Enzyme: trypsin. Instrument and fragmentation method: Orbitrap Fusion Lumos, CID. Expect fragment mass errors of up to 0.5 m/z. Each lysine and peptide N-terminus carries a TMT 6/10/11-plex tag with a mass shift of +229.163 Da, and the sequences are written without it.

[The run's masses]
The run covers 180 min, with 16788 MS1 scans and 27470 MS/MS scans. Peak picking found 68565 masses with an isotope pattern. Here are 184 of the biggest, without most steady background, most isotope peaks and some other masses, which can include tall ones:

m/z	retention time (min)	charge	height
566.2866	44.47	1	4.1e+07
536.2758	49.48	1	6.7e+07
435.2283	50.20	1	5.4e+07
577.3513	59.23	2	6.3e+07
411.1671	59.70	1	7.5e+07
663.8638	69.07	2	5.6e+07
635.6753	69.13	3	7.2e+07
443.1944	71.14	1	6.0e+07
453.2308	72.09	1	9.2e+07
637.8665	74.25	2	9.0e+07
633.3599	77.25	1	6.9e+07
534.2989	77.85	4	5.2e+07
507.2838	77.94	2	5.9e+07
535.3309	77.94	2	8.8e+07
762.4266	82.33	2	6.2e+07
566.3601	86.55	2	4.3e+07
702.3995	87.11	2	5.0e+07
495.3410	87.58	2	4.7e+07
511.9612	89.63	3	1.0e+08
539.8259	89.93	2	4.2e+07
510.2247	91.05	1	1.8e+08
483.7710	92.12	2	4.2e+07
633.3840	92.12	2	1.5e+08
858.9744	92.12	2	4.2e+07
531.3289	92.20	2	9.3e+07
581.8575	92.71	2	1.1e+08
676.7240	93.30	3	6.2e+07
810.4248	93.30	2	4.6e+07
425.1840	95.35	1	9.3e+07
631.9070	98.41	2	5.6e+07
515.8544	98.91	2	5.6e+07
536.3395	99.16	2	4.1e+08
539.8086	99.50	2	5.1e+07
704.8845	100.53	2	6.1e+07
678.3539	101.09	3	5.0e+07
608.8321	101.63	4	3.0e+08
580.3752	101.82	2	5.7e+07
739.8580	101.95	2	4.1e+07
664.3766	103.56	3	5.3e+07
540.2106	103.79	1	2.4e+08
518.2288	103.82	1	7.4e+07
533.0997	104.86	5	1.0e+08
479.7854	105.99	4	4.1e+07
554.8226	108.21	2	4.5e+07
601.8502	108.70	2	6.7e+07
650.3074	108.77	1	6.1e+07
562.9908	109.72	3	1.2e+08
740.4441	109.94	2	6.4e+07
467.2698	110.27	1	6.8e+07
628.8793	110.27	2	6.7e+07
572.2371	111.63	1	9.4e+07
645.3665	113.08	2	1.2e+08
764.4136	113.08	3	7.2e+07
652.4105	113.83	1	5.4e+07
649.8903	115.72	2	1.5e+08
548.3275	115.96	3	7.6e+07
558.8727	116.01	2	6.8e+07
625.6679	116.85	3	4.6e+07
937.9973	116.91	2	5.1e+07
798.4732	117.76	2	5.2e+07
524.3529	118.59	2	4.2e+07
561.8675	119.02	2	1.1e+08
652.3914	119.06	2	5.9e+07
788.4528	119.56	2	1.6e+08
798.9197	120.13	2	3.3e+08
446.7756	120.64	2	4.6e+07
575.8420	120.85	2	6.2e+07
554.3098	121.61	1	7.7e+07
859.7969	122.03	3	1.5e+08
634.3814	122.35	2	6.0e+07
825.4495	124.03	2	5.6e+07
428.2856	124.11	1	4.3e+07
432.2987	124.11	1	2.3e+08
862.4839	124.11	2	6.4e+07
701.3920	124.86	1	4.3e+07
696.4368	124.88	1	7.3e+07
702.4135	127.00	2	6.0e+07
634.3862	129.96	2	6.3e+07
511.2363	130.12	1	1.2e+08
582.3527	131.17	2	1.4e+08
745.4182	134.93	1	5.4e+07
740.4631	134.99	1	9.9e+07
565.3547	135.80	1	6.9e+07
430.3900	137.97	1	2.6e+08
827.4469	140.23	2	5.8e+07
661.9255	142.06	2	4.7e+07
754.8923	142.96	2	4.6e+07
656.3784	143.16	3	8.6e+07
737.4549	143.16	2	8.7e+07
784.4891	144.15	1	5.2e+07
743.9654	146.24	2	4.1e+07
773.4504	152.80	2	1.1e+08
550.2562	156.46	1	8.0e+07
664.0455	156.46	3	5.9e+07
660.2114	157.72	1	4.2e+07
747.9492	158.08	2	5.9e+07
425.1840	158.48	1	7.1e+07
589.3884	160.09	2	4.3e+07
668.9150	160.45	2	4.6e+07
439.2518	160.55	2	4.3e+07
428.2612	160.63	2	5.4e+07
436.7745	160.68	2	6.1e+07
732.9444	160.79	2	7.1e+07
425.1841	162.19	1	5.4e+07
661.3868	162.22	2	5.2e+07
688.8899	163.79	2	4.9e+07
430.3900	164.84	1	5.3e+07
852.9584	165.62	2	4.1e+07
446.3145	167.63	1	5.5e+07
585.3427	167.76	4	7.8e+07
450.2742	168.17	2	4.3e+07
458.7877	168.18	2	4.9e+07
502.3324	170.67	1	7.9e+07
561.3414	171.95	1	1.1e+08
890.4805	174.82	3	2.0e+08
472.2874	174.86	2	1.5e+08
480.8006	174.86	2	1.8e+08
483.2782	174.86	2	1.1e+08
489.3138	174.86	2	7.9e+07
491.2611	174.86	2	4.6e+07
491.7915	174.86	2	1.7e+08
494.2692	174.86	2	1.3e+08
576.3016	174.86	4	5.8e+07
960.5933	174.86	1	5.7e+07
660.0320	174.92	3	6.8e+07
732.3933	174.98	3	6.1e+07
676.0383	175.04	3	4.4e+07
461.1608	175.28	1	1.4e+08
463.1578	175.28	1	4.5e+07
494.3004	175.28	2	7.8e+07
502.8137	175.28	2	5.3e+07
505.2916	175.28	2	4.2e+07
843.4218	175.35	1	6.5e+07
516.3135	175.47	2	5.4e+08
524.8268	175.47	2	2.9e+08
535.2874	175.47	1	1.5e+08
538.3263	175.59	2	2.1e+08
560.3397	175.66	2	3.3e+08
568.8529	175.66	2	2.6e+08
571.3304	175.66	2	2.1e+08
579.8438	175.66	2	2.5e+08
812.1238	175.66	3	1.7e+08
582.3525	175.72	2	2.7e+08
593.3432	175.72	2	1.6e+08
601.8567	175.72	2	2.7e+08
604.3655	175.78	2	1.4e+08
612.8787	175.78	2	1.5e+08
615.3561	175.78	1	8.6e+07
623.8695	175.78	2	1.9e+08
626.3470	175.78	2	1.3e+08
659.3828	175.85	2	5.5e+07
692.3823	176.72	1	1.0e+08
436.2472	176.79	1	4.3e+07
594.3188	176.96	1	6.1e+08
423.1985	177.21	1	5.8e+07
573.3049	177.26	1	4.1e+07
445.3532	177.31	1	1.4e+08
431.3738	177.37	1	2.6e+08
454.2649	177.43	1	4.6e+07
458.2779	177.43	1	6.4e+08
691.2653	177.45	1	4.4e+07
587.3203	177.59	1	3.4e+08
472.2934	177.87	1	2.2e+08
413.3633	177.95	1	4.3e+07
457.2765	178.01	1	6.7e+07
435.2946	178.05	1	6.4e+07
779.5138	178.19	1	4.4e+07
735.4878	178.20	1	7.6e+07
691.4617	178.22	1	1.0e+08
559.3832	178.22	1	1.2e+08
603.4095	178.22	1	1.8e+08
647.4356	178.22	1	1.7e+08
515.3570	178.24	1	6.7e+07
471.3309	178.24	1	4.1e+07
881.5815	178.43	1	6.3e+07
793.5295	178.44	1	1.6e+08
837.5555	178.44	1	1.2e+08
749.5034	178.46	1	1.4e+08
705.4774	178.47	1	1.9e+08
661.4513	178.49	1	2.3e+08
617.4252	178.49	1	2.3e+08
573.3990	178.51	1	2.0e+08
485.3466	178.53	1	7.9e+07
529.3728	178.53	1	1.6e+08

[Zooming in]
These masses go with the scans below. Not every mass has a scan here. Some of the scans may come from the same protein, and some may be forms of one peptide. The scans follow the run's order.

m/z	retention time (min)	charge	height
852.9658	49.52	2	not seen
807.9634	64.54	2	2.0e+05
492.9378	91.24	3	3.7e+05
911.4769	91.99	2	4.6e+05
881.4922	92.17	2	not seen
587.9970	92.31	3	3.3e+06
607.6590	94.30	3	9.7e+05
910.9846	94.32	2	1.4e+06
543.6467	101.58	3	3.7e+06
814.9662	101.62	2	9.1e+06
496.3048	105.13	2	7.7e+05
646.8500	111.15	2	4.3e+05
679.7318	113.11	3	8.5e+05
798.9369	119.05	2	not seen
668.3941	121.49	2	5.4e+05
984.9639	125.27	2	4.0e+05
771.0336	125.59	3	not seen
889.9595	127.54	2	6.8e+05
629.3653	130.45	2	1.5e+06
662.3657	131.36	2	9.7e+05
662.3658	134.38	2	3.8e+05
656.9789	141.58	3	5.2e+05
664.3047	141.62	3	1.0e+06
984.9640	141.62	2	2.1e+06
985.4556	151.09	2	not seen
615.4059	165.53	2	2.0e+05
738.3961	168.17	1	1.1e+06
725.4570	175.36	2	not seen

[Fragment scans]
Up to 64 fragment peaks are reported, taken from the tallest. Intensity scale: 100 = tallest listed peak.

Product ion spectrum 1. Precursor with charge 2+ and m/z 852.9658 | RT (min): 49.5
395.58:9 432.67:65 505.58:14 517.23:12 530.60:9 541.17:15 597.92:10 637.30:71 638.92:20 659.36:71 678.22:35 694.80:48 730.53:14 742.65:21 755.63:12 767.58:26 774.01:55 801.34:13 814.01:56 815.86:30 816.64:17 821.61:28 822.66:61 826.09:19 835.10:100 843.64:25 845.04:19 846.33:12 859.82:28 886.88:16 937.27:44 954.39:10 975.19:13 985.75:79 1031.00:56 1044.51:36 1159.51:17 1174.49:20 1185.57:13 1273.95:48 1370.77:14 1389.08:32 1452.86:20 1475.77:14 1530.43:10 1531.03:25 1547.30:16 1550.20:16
Possible sequences:
* SDVQAAKDDAAR, 0.98
Fragment ions: 1273.95: y10+, 1389.08: y11+, 659.36: b4+, 730.53: b5+, 1531.03: b11+, 432.67: y4+ or b2+

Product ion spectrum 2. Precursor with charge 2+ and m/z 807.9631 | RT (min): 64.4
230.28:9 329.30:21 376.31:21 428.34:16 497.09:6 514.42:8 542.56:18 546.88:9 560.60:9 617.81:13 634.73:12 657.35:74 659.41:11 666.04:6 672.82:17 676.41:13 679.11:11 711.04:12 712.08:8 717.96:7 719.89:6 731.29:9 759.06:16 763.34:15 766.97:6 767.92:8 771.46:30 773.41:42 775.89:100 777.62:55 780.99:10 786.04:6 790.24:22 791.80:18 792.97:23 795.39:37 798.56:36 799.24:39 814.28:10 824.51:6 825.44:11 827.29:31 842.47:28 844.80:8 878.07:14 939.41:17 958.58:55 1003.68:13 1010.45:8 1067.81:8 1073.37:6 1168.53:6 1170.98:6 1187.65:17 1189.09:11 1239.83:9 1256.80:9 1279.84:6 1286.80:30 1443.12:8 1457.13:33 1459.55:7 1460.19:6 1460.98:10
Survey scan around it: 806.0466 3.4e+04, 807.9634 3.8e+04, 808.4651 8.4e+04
Possible sequences:
* VVNDNTPQAAK, 0.99
Fragment ions: 376.31: y1+, 958.58: y7+, 1187.65: y9+, 1286.80: y10+, 329.30: b1+, 428.34: b2+, 657.35: b4+, 771.46: b5+, 1168.53: b9+, 514.42: a3+, 799.24: precursor-H2O++

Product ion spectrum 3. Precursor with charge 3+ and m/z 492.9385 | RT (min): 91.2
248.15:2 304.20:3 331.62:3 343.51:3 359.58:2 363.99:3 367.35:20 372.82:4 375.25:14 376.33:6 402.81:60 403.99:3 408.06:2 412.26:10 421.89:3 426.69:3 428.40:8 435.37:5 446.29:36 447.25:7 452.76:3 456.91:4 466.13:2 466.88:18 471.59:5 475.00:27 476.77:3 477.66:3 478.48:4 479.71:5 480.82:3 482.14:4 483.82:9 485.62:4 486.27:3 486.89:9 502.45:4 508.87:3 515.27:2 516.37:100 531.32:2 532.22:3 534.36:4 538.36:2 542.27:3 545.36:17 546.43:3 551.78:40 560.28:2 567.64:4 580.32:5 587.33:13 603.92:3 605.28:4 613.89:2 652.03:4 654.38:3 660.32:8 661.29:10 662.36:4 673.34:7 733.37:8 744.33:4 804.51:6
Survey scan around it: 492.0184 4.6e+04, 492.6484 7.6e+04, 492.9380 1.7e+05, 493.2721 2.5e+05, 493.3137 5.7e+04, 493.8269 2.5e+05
Possible sequences:
* STPFAAQVAAER, 0.99
Fragment ions: 304.20: y2+, 375.25: y3+, 446.29: y4+, 545.36: y5+, 673.34: y6+, 515.27: b3+, 733.37: b5+, 367.35: b5++, 804.51: b6+, 402.81: b6++, 466.88: b7++, 516.37: b8++, 551.78: b9++, 587.33: b10++, 486.89: precursor-H2O+++, 447.25: y4+ iso1, 546.43: y5+ iso1

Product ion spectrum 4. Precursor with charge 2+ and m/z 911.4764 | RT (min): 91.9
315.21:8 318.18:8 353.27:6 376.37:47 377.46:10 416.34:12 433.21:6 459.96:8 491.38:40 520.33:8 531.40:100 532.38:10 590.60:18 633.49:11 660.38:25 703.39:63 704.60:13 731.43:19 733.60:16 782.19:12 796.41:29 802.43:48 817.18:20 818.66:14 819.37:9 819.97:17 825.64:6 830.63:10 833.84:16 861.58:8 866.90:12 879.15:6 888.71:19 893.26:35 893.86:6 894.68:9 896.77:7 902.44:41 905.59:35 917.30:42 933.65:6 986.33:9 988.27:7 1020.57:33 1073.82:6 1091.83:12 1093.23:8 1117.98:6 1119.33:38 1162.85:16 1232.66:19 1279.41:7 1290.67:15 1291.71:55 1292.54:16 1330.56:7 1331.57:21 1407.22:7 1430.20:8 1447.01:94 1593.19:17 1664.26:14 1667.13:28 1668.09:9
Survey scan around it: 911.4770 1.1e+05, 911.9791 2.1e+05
Possible sequences:
* SVDEAAN[+0.9840]SDIVDK, 0.99
Fragment ions: 376.37: y1+, 491.38: y2+, 590.60: y3+, 818.66: y5+, 905.59: y6+, 1020.57: y7+, 1091.83: y8+, 1162.85: y9+, 1291.71: y10+, 416.34: b2+, 531.40: b3+, 660.38: b4+, 731.43: b5+, 802.43: b6+, 1232.66: b10+, 1331.57: b11+, 703.39: y4+ or a5+, 902.44: precursor-H2O++, 377.46: y1+ iso1, 532.38: b3+ iso1, 1292.54: y10+ iso1

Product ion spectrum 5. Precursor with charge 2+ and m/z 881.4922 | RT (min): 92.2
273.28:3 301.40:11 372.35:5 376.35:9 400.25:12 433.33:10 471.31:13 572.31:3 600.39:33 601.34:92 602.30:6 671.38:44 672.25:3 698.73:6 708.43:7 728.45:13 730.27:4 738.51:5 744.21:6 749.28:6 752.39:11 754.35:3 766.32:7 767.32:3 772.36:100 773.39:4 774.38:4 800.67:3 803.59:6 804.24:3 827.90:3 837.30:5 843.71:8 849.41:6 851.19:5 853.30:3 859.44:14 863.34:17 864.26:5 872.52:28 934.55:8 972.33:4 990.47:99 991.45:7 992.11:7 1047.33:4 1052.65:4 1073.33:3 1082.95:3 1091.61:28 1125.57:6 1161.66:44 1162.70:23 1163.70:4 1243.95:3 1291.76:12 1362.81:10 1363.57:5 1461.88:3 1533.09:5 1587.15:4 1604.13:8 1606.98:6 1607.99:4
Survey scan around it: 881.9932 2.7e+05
Possible sequences:
* AVAEATPYQ[+0.9840]PAGK, 0.99
Fragment ions: 376.35: y1+, 433.33: y2+, 601.34: y4+, 990.47: y7+, 1091.61: y8+, 1162.70: y9+, 1291.76: y10+, 1362.81: y11+, 1461.88: y12+, 301.40: b1+, 400.25: b2+, 471.31: b3+, 600.39: b4+, 671.38: b5+, 772.36: b6+, 1161.66: b9+, 273.28: a1+, 372.35: a2+, 572.31: a4+, 872.52: precursor-H2O++, 602.30: y4+ iso1, 672.25: b5+ iso1, 773.39: b6+ iso1, 991.45: y7+ iso1, 1163.70: y9+ iso1

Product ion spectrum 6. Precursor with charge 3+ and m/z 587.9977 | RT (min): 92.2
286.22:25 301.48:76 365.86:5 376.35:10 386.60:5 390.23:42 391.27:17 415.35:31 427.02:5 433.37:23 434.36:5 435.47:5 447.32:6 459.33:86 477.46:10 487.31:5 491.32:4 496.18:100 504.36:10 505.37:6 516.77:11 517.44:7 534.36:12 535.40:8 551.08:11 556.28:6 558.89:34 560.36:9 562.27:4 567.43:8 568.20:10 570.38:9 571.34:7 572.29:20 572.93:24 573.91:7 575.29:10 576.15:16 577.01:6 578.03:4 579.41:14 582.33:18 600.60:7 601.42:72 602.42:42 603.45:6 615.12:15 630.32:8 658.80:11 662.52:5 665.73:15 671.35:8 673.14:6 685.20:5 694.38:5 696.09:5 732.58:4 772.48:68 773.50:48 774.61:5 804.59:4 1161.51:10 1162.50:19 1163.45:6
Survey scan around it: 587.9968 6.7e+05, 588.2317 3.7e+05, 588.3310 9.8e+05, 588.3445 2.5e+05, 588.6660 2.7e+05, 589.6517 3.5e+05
Same neutral mass as scan 5, in a different charge state and at about the same time. Shared peaks include that scan's b5+, b6+, b9+, y1+, y2+ and y4+.
Possible sequences:
* AVAEATPYQ[+0.9840]PAGK, 0.98
Fragment ions: 376.35: y1+, 433.37: y2+, 504.36: y3+, 601.42: y4+, 301.48: y4++, 365.86: y5++, 447.32: y6++, 496.18: y7++, 671.35: b5+, 772.48: b6+, 516.77: b8++, 1161.51: b9+, 630.32: b10++, 665.73: b11++, 415.35: y2-H2O+, 572.29: b9-H2O++, 434.36: y2+ iso1

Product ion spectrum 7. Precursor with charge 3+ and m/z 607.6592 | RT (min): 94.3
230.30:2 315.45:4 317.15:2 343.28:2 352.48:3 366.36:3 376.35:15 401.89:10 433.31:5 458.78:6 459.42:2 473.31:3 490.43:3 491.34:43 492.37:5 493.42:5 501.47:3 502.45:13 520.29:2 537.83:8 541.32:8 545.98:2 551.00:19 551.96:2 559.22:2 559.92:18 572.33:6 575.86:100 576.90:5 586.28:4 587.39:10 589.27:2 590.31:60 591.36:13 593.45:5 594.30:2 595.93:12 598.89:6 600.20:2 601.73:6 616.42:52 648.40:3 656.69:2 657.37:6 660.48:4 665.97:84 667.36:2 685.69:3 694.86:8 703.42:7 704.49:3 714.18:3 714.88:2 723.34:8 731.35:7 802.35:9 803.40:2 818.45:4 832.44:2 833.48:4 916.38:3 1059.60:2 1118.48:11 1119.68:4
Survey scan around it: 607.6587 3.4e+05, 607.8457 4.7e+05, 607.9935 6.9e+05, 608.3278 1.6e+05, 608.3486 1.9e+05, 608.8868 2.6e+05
Against scan 4, this peptide measures about 0.98 Da lighter. Shared peaks include scan 4's b5+, b6+, y1+, y2+, y3+ and y5+.
Possible sequences:
* SVDEAANSDIVDK, 0.99
Fragment ions: 376.35: y1+, 491.34: y2+, 590.31: y3+, 818.45: y5+, 317.15: b1+, 731.35: b5+, 802.35: b6+, 401.89: b6++, 916.38: b7+, 458.78: b7++, 502.45: b8++, 1118.48: b9+, 559.92: b9++, 616.42: b10++, 665.97: b11++, 723.34: b12++, 473.31: y2-H2O+, 551.00: b9-H2O++, 492.37: y2+ iso1, 591.36: y3+ iso1, 803.40: b6+ iso1

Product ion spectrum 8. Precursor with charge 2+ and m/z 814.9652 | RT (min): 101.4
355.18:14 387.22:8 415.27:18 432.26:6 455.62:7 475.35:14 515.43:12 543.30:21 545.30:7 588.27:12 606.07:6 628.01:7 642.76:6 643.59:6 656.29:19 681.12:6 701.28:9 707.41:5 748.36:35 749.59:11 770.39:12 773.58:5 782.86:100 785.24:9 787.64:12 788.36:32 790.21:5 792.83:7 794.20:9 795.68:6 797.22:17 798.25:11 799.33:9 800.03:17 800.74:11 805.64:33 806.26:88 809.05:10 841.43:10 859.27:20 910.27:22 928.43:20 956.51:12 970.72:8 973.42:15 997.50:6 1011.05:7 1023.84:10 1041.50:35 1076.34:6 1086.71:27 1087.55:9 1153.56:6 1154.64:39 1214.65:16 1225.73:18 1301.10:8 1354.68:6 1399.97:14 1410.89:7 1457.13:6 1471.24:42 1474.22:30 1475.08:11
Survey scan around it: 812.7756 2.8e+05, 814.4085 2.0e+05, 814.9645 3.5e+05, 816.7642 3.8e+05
Possible sequences:
* GQQLNASIIAQTR, 0.99
Fragment ions: 475.35: y4+, 588.27: y5+, 701.28: y6+, 788.36: y7+, 859.27: y8+, 973.42: y9+, 1086.71: y10+, 1214.65: y11+, 415.27: b2+, 543.30: b3+, 656.29: b4+, 770.39: b5+, 841.43: b6+, 928.43: b7+, 1041.50: b8+, 1154.64: b9+, 1225.73: b10+, 956.51: y9-NH3+, 515.43: a3+, 806.26: precursor-H2O++, 1087.55: y10+ iso1

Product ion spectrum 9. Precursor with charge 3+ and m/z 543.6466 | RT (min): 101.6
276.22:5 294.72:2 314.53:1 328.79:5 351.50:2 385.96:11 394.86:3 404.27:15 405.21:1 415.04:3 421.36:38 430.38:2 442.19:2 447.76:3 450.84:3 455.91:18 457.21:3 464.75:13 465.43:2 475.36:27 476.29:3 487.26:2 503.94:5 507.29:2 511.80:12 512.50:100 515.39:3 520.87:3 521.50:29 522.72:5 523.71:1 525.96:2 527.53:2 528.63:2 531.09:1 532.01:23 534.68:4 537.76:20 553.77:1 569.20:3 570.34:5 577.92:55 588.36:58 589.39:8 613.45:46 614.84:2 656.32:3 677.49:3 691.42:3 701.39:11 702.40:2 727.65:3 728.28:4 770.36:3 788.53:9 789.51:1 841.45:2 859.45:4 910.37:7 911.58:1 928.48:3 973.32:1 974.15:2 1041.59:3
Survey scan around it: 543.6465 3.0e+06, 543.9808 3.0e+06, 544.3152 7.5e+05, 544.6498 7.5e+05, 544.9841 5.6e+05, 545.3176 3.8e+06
The same neutral mass as scan 8, in a different charge state and at about the same time. Shared peaks include scan 8's b4+, b7+, b8+, y4+, y5+, y6+, y7+ and y8+.
Possible sequences:
* GQQLNASIIAQTR, 0.99
Fragment ions: 276.22: y2+, 404.27: y3+, 475.36: y4+, 588.36: y5+, 294.72: y5++, 701.39: y6+, 351.50: y6++, 788.53: y7+, 394.86: y7++, 859.45: y8+, 656.32: b4+, 421.36: b6++, 928.48: b7+, 464.75: b7++, 1041.59: b8+, 521.50: b8++, 577.92: b9++, 613.45: b10++, 677.49: b11++, 457.21: y4-H2O+, 570.34: y5-H2O+, 455.91: b7-H2O++, 512.50: b8-H2O++, 515.39: a3+, 385.96: y7-H2O++ or b5++, 537.76: precursor-H2O+++, 405.21: y3+ iso1, 476.29: y4+ iso1, 589.39: y5+ iso1, 702.40: y6+ iso1, 789.51: y7+ iso1

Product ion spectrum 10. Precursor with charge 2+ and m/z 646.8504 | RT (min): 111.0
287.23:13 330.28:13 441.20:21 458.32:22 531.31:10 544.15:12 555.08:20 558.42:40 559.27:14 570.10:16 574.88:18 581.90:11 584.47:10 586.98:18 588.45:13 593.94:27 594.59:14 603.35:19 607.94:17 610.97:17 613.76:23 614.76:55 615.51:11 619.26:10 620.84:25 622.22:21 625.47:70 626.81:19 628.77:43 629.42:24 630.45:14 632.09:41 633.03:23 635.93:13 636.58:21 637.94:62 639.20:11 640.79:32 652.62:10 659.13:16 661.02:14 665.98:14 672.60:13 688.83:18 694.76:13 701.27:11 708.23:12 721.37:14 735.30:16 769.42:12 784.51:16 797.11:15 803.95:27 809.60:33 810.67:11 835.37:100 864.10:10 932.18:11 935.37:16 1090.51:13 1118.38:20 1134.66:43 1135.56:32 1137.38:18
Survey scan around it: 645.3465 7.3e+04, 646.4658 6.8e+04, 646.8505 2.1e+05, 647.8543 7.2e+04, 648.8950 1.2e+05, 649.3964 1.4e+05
Possible sequences:
* GASIYNPWR, 0.99
Fragment ions: 458.32: y3+, 735.30: y5+, 935.37: y7+, 287.23: b1+, 558.42: b4+, 721.37: b5+, 835.37: b6+, 441.20: y3-NH3+, 330.28: a2+, 637.94: precursor-H2O++, 559.27: b4+ iso1

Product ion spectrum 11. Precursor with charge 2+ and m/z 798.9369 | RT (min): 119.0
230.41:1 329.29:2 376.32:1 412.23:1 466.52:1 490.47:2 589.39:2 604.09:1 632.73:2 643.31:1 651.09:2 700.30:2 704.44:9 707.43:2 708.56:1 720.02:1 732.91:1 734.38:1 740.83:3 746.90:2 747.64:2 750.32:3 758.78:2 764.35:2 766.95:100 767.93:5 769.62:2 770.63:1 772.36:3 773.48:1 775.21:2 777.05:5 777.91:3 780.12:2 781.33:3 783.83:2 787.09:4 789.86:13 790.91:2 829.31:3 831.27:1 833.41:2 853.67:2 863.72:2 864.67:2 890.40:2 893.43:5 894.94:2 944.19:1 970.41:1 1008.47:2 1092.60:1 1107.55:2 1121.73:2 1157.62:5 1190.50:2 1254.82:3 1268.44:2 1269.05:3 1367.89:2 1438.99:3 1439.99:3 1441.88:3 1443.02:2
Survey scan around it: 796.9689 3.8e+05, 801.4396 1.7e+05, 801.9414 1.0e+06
Possible sequences:
* IFVDEGPSM[+15.9949]K, 0.99
Fragment ions: 707.43: y4+, 764.35: y5+, 893.43: y6+, 1254.82: y9+, 589.39: b3+, 704.44: b4+, 890.40: b6+, 789.86: precursor-H2O++

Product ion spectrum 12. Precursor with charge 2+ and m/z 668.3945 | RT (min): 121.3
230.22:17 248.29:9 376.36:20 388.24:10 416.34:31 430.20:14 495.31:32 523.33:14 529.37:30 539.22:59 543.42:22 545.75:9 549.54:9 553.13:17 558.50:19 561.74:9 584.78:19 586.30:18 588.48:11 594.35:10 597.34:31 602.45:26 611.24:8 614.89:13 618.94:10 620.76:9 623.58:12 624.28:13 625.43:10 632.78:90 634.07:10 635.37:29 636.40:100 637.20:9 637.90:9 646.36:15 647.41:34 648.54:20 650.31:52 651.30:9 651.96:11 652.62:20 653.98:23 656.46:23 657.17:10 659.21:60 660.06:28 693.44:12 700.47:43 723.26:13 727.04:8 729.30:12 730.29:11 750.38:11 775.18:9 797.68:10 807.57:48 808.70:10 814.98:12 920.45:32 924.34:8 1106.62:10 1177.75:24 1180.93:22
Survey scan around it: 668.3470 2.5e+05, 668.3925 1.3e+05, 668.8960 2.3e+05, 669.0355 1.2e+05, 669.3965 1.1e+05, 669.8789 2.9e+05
Possible sequences:
* WIGNPYK, 0.99
Fragment ions: 376.36: y1+, 539.22: y2+, 636.40: y3+, 750.38: y4+, 807.57: y5+, 920.45: y6+, 416.34: b1+, 529.37: b2+, 586.30: b3+, 700.47: b4+, 388.24: a1+, 558.50: a3+, 659.21: precursor-H2O++, 637.20: y3+ iso1, 808.70: y5+ iso1

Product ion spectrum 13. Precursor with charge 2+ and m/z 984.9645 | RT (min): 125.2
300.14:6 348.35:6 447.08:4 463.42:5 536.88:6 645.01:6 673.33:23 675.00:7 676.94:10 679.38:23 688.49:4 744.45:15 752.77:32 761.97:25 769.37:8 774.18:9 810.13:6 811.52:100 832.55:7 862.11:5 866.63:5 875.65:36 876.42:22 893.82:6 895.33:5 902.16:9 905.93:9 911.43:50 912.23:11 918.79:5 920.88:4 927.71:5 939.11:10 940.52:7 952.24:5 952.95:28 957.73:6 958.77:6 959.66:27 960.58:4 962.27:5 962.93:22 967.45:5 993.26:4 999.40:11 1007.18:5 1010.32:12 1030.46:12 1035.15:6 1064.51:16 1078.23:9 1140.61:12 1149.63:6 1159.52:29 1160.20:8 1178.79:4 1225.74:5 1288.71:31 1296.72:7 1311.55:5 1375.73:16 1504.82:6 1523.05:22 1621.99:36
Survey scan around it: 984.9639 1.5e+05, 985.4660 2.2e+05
Possible sequences:
* SQDLASQAEESFVEAE, 0.99
Fragment ions: 348.35: y3+, 447.08: y4+, 1010.32: y9+, 1225.74: y11+, 1296.72: y12+, 673.33: b4+, 744.45: b5+, 959.66: b7+, 1030.46: b8+, 1159.52: b9+, 1288.71: b10+, 1375.73: b11+, 1621.99: b13+, 1504.82: b12-H2O+, 960.58: b7+ iso1

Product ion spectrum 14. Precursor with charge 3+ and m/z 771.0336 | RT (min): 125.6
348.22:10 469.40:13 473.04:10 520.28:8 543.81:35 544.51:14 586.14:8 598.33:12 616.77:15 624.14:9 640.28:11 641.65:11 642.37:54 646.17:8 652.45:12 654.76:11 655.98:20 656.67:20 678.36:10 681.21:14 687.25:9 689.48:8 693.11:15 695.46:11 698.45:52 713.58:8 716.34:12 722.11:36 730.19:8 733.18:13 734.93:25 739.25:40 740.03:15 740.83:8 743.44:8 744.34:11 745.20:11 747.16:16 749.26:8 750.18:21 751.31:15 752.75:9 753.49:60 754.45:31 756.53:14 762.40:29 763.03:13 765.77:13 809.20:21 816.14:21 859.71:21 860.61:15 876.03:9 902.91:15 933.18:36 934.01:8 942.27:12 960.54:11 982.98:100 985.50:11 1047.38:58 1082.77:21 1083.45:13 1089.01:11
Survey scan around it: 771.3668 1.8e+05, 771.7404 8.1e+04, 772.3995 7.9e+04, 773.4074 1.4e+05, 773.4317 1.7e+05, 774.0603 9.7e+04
Possible sequences:
* EGRSQDLASQAEESFVEAE, 0.99
Fragment ions: 348.22: y3+, 681.21: y6+, 543.81: b8++, 816.14: b13++, 859.71: b14++, 933.18: b15++, 982.98: b16++, 1047.38: b17++, 1082.77: b18++, 642.37: b10-H2O++ or b4-NH3+

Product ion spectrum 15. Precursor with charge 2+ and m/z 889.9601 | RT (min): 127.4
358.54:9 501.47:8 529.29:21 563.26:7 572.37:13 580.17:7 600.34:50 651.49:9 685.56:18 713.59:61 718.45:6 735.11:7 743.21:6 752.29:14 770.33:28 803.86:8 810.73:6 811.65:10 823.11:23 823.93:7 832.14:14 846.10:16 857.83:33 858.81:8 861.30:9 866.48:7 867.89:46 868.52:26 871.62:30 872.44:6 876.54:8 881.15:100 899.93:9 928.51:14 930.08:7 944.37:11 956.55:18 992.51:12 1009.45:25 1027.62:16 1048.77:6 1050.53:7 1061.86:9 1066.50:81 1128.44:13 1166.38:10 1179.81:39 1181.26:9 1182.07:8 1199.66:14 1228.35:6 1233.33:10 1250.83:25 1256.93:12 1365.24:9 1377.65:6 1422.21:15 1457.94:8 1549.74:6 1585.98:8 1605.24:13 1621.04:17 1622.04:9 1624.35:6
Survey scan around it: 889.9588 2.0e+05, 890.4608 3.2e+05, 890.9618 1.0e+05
Possible sequences:
* QGNALGWATAGGSGFR, 0.99
Fragment ions: 580.17: y6+, 651.49: y7+, 752.29: y8+, 1009.45: y10+, 1066.50: y11+, 1179.81: y12+, 1250.83: y13+, 529.29: b3+, 600.34: b4+, 713.59: b5+, 770.33: b6+, 956.55: b7+, 1027.62: b8+, 1128.44: b9+, 1199.66: b10+, 1457.94: b14+, 563.26: y6-NH3+, 992.51: y10-NH3+, 501.47: a3+, 572.37: a4+, 685.56: a5+, 928.51: a7+, 881.15: precursor-H2O++

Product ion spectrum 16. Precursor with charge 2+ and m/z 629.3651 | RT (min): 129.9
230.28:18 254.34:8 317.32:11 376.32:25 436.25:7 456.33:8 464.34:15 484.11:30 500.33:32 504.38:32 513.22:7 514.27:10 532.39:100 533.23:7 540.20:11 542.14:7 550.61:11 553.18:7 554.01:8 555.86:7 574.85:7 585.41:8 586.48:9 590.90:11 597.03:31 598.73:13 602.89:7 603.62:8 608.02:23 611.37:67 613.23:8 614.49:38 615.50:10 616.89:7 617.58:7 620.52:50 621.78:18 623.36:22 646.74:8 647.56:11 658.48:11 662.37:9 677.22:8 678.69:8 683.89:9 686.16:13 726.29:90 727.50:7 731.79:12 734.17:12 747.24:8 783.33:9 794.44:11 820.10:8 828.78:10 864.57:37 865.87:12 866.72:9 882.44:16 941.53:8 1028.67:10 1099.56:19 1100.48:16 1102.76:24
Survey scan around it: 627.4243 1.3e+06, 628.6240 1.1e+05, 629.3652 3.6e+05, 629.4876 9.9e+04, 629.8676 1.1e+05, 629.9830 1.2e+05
Possible sequences:
* SFFDGVK, 0.99
Fragment ions: 376.32: y1+, 532.39: y3+, 647.56: y4+, 794.44: y5+, 941.53: y6+, 317.32: b1+, 464.34: b2+, 611.37: b3+, 726.29: b4+, 783.33: b5+, 882.44: b6+, 864.57: b6-H2O+, 436.25: a2+, 620.52: precursor-H2O++, 533.23: y3+ iso1

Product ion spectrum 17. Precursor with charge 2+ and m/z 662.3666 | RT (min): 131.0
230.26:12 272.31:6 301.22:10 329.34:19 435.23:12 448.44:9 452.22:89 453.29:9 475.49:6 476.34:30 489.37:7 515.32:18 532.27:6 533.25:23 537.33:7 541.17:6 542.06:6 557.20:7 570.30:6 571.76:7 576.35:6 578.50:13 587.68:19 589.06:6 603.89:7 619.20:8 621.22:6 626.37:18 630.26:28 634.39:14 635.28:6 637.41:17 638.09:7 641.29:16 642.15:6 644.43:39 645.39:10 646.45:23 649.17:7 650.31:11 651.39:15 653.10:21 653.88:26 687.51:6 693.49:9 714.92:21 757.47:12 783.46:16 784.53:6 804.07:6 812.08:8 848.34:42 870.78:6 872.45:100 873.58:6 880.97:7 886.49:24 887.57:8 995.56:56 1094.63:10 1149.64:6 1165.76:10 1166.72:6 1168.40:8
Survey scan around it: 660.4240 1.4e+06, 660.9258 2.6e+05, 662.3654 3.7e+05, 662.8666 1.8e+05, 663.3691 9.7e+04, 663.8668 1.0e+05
Possible sequences:
* VFPAIDYNR, 0.98
Fragment ions: 452.22: y3+, 848.34: y7+, 995.56: y8+, 329.34: b1+, 476.34: b2+, 644.43: b4+, 757.47: b5+, 872.45: b6+, 1149.64: b8+, 435.23: y3-NH3+, 626.37: b4-H2O+, 301.22: a1+, 448.44: a2+, 453.29: y3+ iso1, 645.39: b4+ iso1, 873.58: b6+ iso1

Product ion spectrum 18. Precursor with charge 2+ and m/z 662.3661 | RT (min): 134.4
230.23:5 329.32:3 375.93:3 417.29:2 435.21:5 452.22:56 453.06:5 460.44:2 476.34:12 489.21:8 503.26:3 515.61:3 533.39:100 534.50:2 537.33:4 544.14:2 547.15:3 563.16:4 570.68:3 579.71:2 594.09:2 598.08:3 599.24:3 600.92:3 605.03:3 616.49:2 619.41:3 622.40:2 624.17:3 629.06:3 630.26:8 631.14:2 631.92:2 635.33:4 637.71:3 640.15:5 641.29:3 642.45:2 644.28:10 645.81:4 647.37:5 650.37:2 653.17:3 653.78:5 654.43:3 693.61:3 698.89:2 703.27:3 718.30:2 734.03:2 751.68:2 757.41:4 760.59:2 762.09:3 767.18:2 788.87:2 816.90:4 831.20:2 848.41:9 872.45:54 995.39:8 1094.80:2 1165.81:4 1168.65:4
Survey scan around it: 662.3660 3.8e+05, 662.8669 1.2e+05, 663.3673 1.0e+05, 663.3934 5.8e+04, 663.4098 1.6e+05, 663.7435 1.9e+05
The same precursor as scan 17, but 3 min later. Recurring here: that scan's b1+, b2+, b4+, b5+, b6+, y3+, y7+ and y8+.
Possible sequences:
* VFPAIDYNR, 0.99
Fragment ions: 452.22: y3+, 848.41: y7+, 995.39: y8+, 329.32: b1+, 476.34: b2+, 644.28: b4+, 757.41: b5+, 872.45: b6+, 435.21: y3-NH3+, 453.06: y3+ iso1

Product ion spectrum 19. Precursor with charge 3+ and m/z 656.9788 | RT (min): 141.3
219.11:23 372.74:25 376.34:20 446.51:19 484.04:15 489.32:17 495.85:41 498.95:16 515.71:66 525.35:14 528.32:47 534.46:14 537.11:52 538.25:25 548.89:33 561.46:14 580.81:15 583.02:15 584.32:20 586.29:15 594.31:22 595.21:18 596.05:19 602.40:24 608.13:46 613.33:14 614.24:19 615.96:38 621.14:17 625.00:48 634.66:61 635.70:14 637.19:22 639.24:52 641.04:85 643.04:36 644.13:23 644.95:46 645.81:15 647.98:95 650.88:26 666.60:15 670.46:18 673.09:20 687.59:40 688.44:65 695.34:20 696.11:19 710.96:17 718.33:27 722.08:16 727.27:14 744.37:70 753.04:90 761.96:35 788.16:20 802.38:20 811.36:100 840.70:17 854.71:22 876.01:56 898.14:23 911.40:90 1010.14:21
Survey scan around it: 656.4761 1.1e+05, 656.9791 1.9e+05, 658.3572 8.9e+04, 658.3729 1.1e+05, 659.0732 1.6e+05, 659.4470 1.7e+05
Compared with scan 14, the neutral mass is about 342.16 Da lighter. Moved by the same mass, divided by the ion's charge: that scan's b13++ to 644.95 (b10++ here), b14++ to 688.44 (b11++ here), b15++ to 761.96 (b12++ here), b17++ to 876.01 (b14++ here), b18++ to 911.40 (b15++ here).
Possible sequences:
* SQDLASQAEESFVEAE, 0.90
Fragment ions: 219.11: y2+, 594.31: y5+, 744.37: b5+, 515.71: b8++, 644.95: b10++, 688.44: b11++, 761.96: b12++, 811.36: b13++, 876.01: b14++, 911.40: b15++, 753.04: b12-H2O++

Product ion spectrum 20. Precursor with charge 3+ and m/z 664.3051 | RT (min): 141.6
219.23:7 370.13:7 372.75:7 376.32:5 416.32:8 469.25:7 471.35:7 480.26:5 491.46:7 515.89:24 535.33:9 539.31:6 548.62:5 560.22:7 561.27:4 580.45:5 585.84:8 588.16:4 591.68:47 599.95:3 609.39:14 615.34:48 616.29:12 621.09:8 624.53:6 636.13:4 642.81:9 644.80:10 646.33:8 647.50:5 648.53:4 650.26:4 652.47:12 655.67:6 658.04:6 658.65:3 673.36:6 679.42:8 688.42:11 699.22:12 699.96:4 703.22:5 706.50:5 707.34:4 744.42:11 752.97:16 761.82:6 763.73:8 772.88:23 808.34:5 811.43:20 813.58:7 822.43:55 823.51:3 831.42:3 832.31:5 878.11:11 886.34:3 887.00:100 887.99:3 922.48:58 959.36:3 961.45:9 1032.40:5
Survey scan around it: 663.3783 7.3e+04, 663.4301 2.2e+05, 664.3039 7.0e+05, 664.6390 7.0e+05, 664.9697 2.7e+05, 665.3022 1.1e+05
Possible sequences:
* SQDLASQAEESFVEAE with a sodium ion in place of a proton (+21.982 Da); the site is not settled, 0.40
* none of these, 0.60
Fragment ions: 219.23: y2+, 370.13: y3+, 469.25: y4+, 703.22: y6+, 832.31: y7+, 961.45: y8+, 1032.40: y9+, 560.22: b3+, 673.36: b4+, 744.42: b5+, 831.42: b6+, 515.89: b8++, 580.45: b9++, 644.80: b10++, 688.42: b11++, 811.43: b13++, 887.00: b14++, 922.48: b15++, 679.42: b11-H2O++, 752.97: b12-H2O++, 878.11: b14-H2O++, 561.27: b3+ iso1

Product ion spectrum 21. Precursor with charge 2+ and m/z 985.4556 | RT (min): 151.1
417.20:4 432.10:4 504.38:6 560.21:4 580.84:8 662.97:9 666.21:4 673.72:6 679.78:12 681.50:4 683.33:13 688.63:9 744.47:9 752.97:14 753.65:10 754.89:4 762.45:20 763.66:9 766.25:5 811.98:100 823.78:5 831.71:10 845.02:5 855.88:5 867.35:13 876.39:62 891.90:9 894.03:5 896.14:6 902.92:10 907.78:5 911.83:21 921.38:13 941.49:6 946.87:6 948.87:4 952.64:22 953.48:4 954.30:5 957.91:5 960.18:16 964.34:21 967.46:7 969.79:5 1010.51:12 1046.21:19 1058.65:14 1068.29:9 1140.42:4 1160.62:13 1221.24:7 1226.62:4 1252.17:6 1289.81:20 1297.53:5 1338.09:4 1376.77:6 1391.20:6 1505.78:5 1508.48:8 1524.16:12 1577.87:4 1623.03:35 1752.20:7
Relative to scan 13, the neutral mass is about 0.98 Da heavier. Shared peaks include that scan's b4+, b5+ and y9+.
Possible sequences:
* SQDLASQ[+0.9840]AEESFVEAE, 0.98
Fragment ions: 681.50: y6+, 1010.51: y9+, 1226.62: y11+, 1297.53: y12+, 673.72: b4+, 744.47: b5+, 831.71: b6+, 1160.62: b9+, 1289.81: b10+, 1376.77: b11+, 1623.03: b13+, 1752.20: b14+, 1505.78: b12-H2O+

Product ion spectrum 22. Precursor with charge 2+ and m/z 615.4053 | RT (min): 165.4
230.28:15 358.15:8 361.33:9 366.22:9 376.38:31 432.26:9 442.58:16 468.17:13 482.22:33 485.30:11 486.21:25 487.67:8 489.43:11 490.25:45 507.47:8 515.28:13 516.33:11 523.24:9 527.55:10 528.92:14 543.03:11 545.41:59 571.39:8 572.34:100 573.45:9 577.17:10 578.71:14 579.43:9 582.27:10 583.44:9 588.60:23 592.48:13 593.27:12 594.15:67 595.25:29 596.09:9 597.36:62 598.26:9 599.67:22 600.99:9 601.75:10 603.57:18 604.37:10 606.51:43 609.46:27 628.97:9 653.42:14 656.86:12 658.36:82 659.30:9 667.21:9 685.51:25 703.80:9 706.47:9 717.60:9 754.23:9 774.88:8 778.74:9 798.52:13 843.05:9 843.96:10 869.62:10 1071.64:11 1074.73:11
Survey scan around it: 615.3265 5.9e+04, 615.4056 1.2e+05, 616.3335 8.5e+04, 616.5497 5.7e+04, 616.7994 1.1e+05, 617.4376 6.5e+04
Possible sequences:
* MALIPVK, 0.95
Fragment ions: 376.38: y1+, 572.34: y3+, 685.51: y4+, 798.52: y5+, 869.62: y6+, 361.33: b1+, 432.26: b2+, 545.41: b3+, 658.36: b4+, 606.51: precursor-H2O++, 573.45: y3+ iso1, 659.30: b4+ iso1

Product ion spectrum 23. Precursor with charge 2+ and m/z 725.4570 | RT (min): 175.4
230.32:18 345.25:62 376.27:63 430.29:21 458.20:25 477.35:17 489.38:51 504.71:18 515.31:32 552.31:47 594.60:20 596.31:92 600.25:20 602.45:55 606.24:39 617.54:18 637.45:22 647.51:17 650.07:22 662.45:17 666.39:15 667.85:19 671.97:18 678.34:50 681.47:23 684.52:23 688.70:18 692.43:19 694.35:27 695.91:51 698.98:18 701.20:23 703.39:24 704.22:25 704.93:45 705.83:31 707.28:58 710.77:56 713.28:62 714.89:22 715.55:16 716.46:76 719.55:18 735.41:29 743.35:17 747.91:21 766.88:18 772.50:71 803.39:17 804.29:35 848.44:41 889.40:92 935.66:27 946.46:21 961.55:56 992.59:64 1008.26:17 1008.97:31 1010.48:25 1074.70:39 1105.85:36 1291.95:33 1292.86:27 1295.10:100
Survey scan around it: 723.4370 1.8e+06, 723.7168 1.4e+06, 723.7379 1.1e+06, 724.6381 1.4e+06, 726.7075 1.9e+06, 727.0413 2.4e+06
Possible sequences:
* DLGYGLLLK, 0.99
Fragment ions: 376.27: y1+, 489.38: y2+, 602.45: y3+, 715.55: y4+, 772.50: y5+, 935.66: y6+, 992.59: y7+, 1105.85: y8+, 345.25: b1+, 458.20: b2+, 515.31: b3+, 678.34: b4+, 735.41: b5+, 848.44: b6+, 961.55: b7+, 1074.70: b8+, 430.29: a2+, 716.46: precursor-H2O++

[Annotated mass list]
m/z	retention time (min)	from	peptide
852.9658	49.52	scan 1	SDVQAAKDDAAR
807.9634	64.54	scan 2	VVNDNTPQAAK
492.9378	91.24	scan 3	STPFAAQVAAER
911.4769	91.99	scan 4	SVDEAAN[+0.9840]SDIVDK
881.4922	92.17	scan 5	AVAEATPYQ[+0.9840]PAGK
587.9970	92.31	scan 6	AVAEATPYQ[+0.9840]PAGK
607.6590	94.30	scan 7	SVDEAANSDIVDK
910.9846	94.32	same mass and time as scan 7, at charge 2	SVDEAANSDIVDK
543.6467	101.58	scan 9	GQQLNASIIAQTR
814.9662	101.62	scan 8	GQQLNASIIAQTR
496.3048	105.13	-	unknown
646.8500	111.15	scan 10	GASIYNPWR
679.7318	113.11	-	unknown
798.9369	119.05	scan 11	IFVDEGPSM[+15.9949]K
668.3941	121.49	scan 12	WIGNPYK
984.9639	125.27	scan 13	SQDLASQAEESFVEAE
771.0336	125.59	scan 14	EGRSQDLASQAEESFVEAE
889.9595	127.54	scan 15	QGNALGWATAGGSGFR
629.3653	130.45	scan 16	SFFDGVK
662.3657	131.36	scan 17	VFPAIDYNR
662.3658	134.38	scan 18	VFPAIDYNR
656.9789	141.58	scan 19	SQDLASQAEESFVEAE
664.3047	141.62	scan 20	SQDLASQAEESFVEAE, carrying a sodium ion in place of a proton (+21.982 Da) at an undetermined site (only a guess)
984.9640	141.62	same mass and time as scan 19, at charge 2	SQDLASQAEESFVEAE
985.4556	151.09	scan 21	SQDLASQ[+0.9840]AEESFVEAE
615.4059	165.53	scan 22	MALIPVK
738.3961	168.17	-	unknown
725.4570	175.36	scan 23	DLGYGLLLK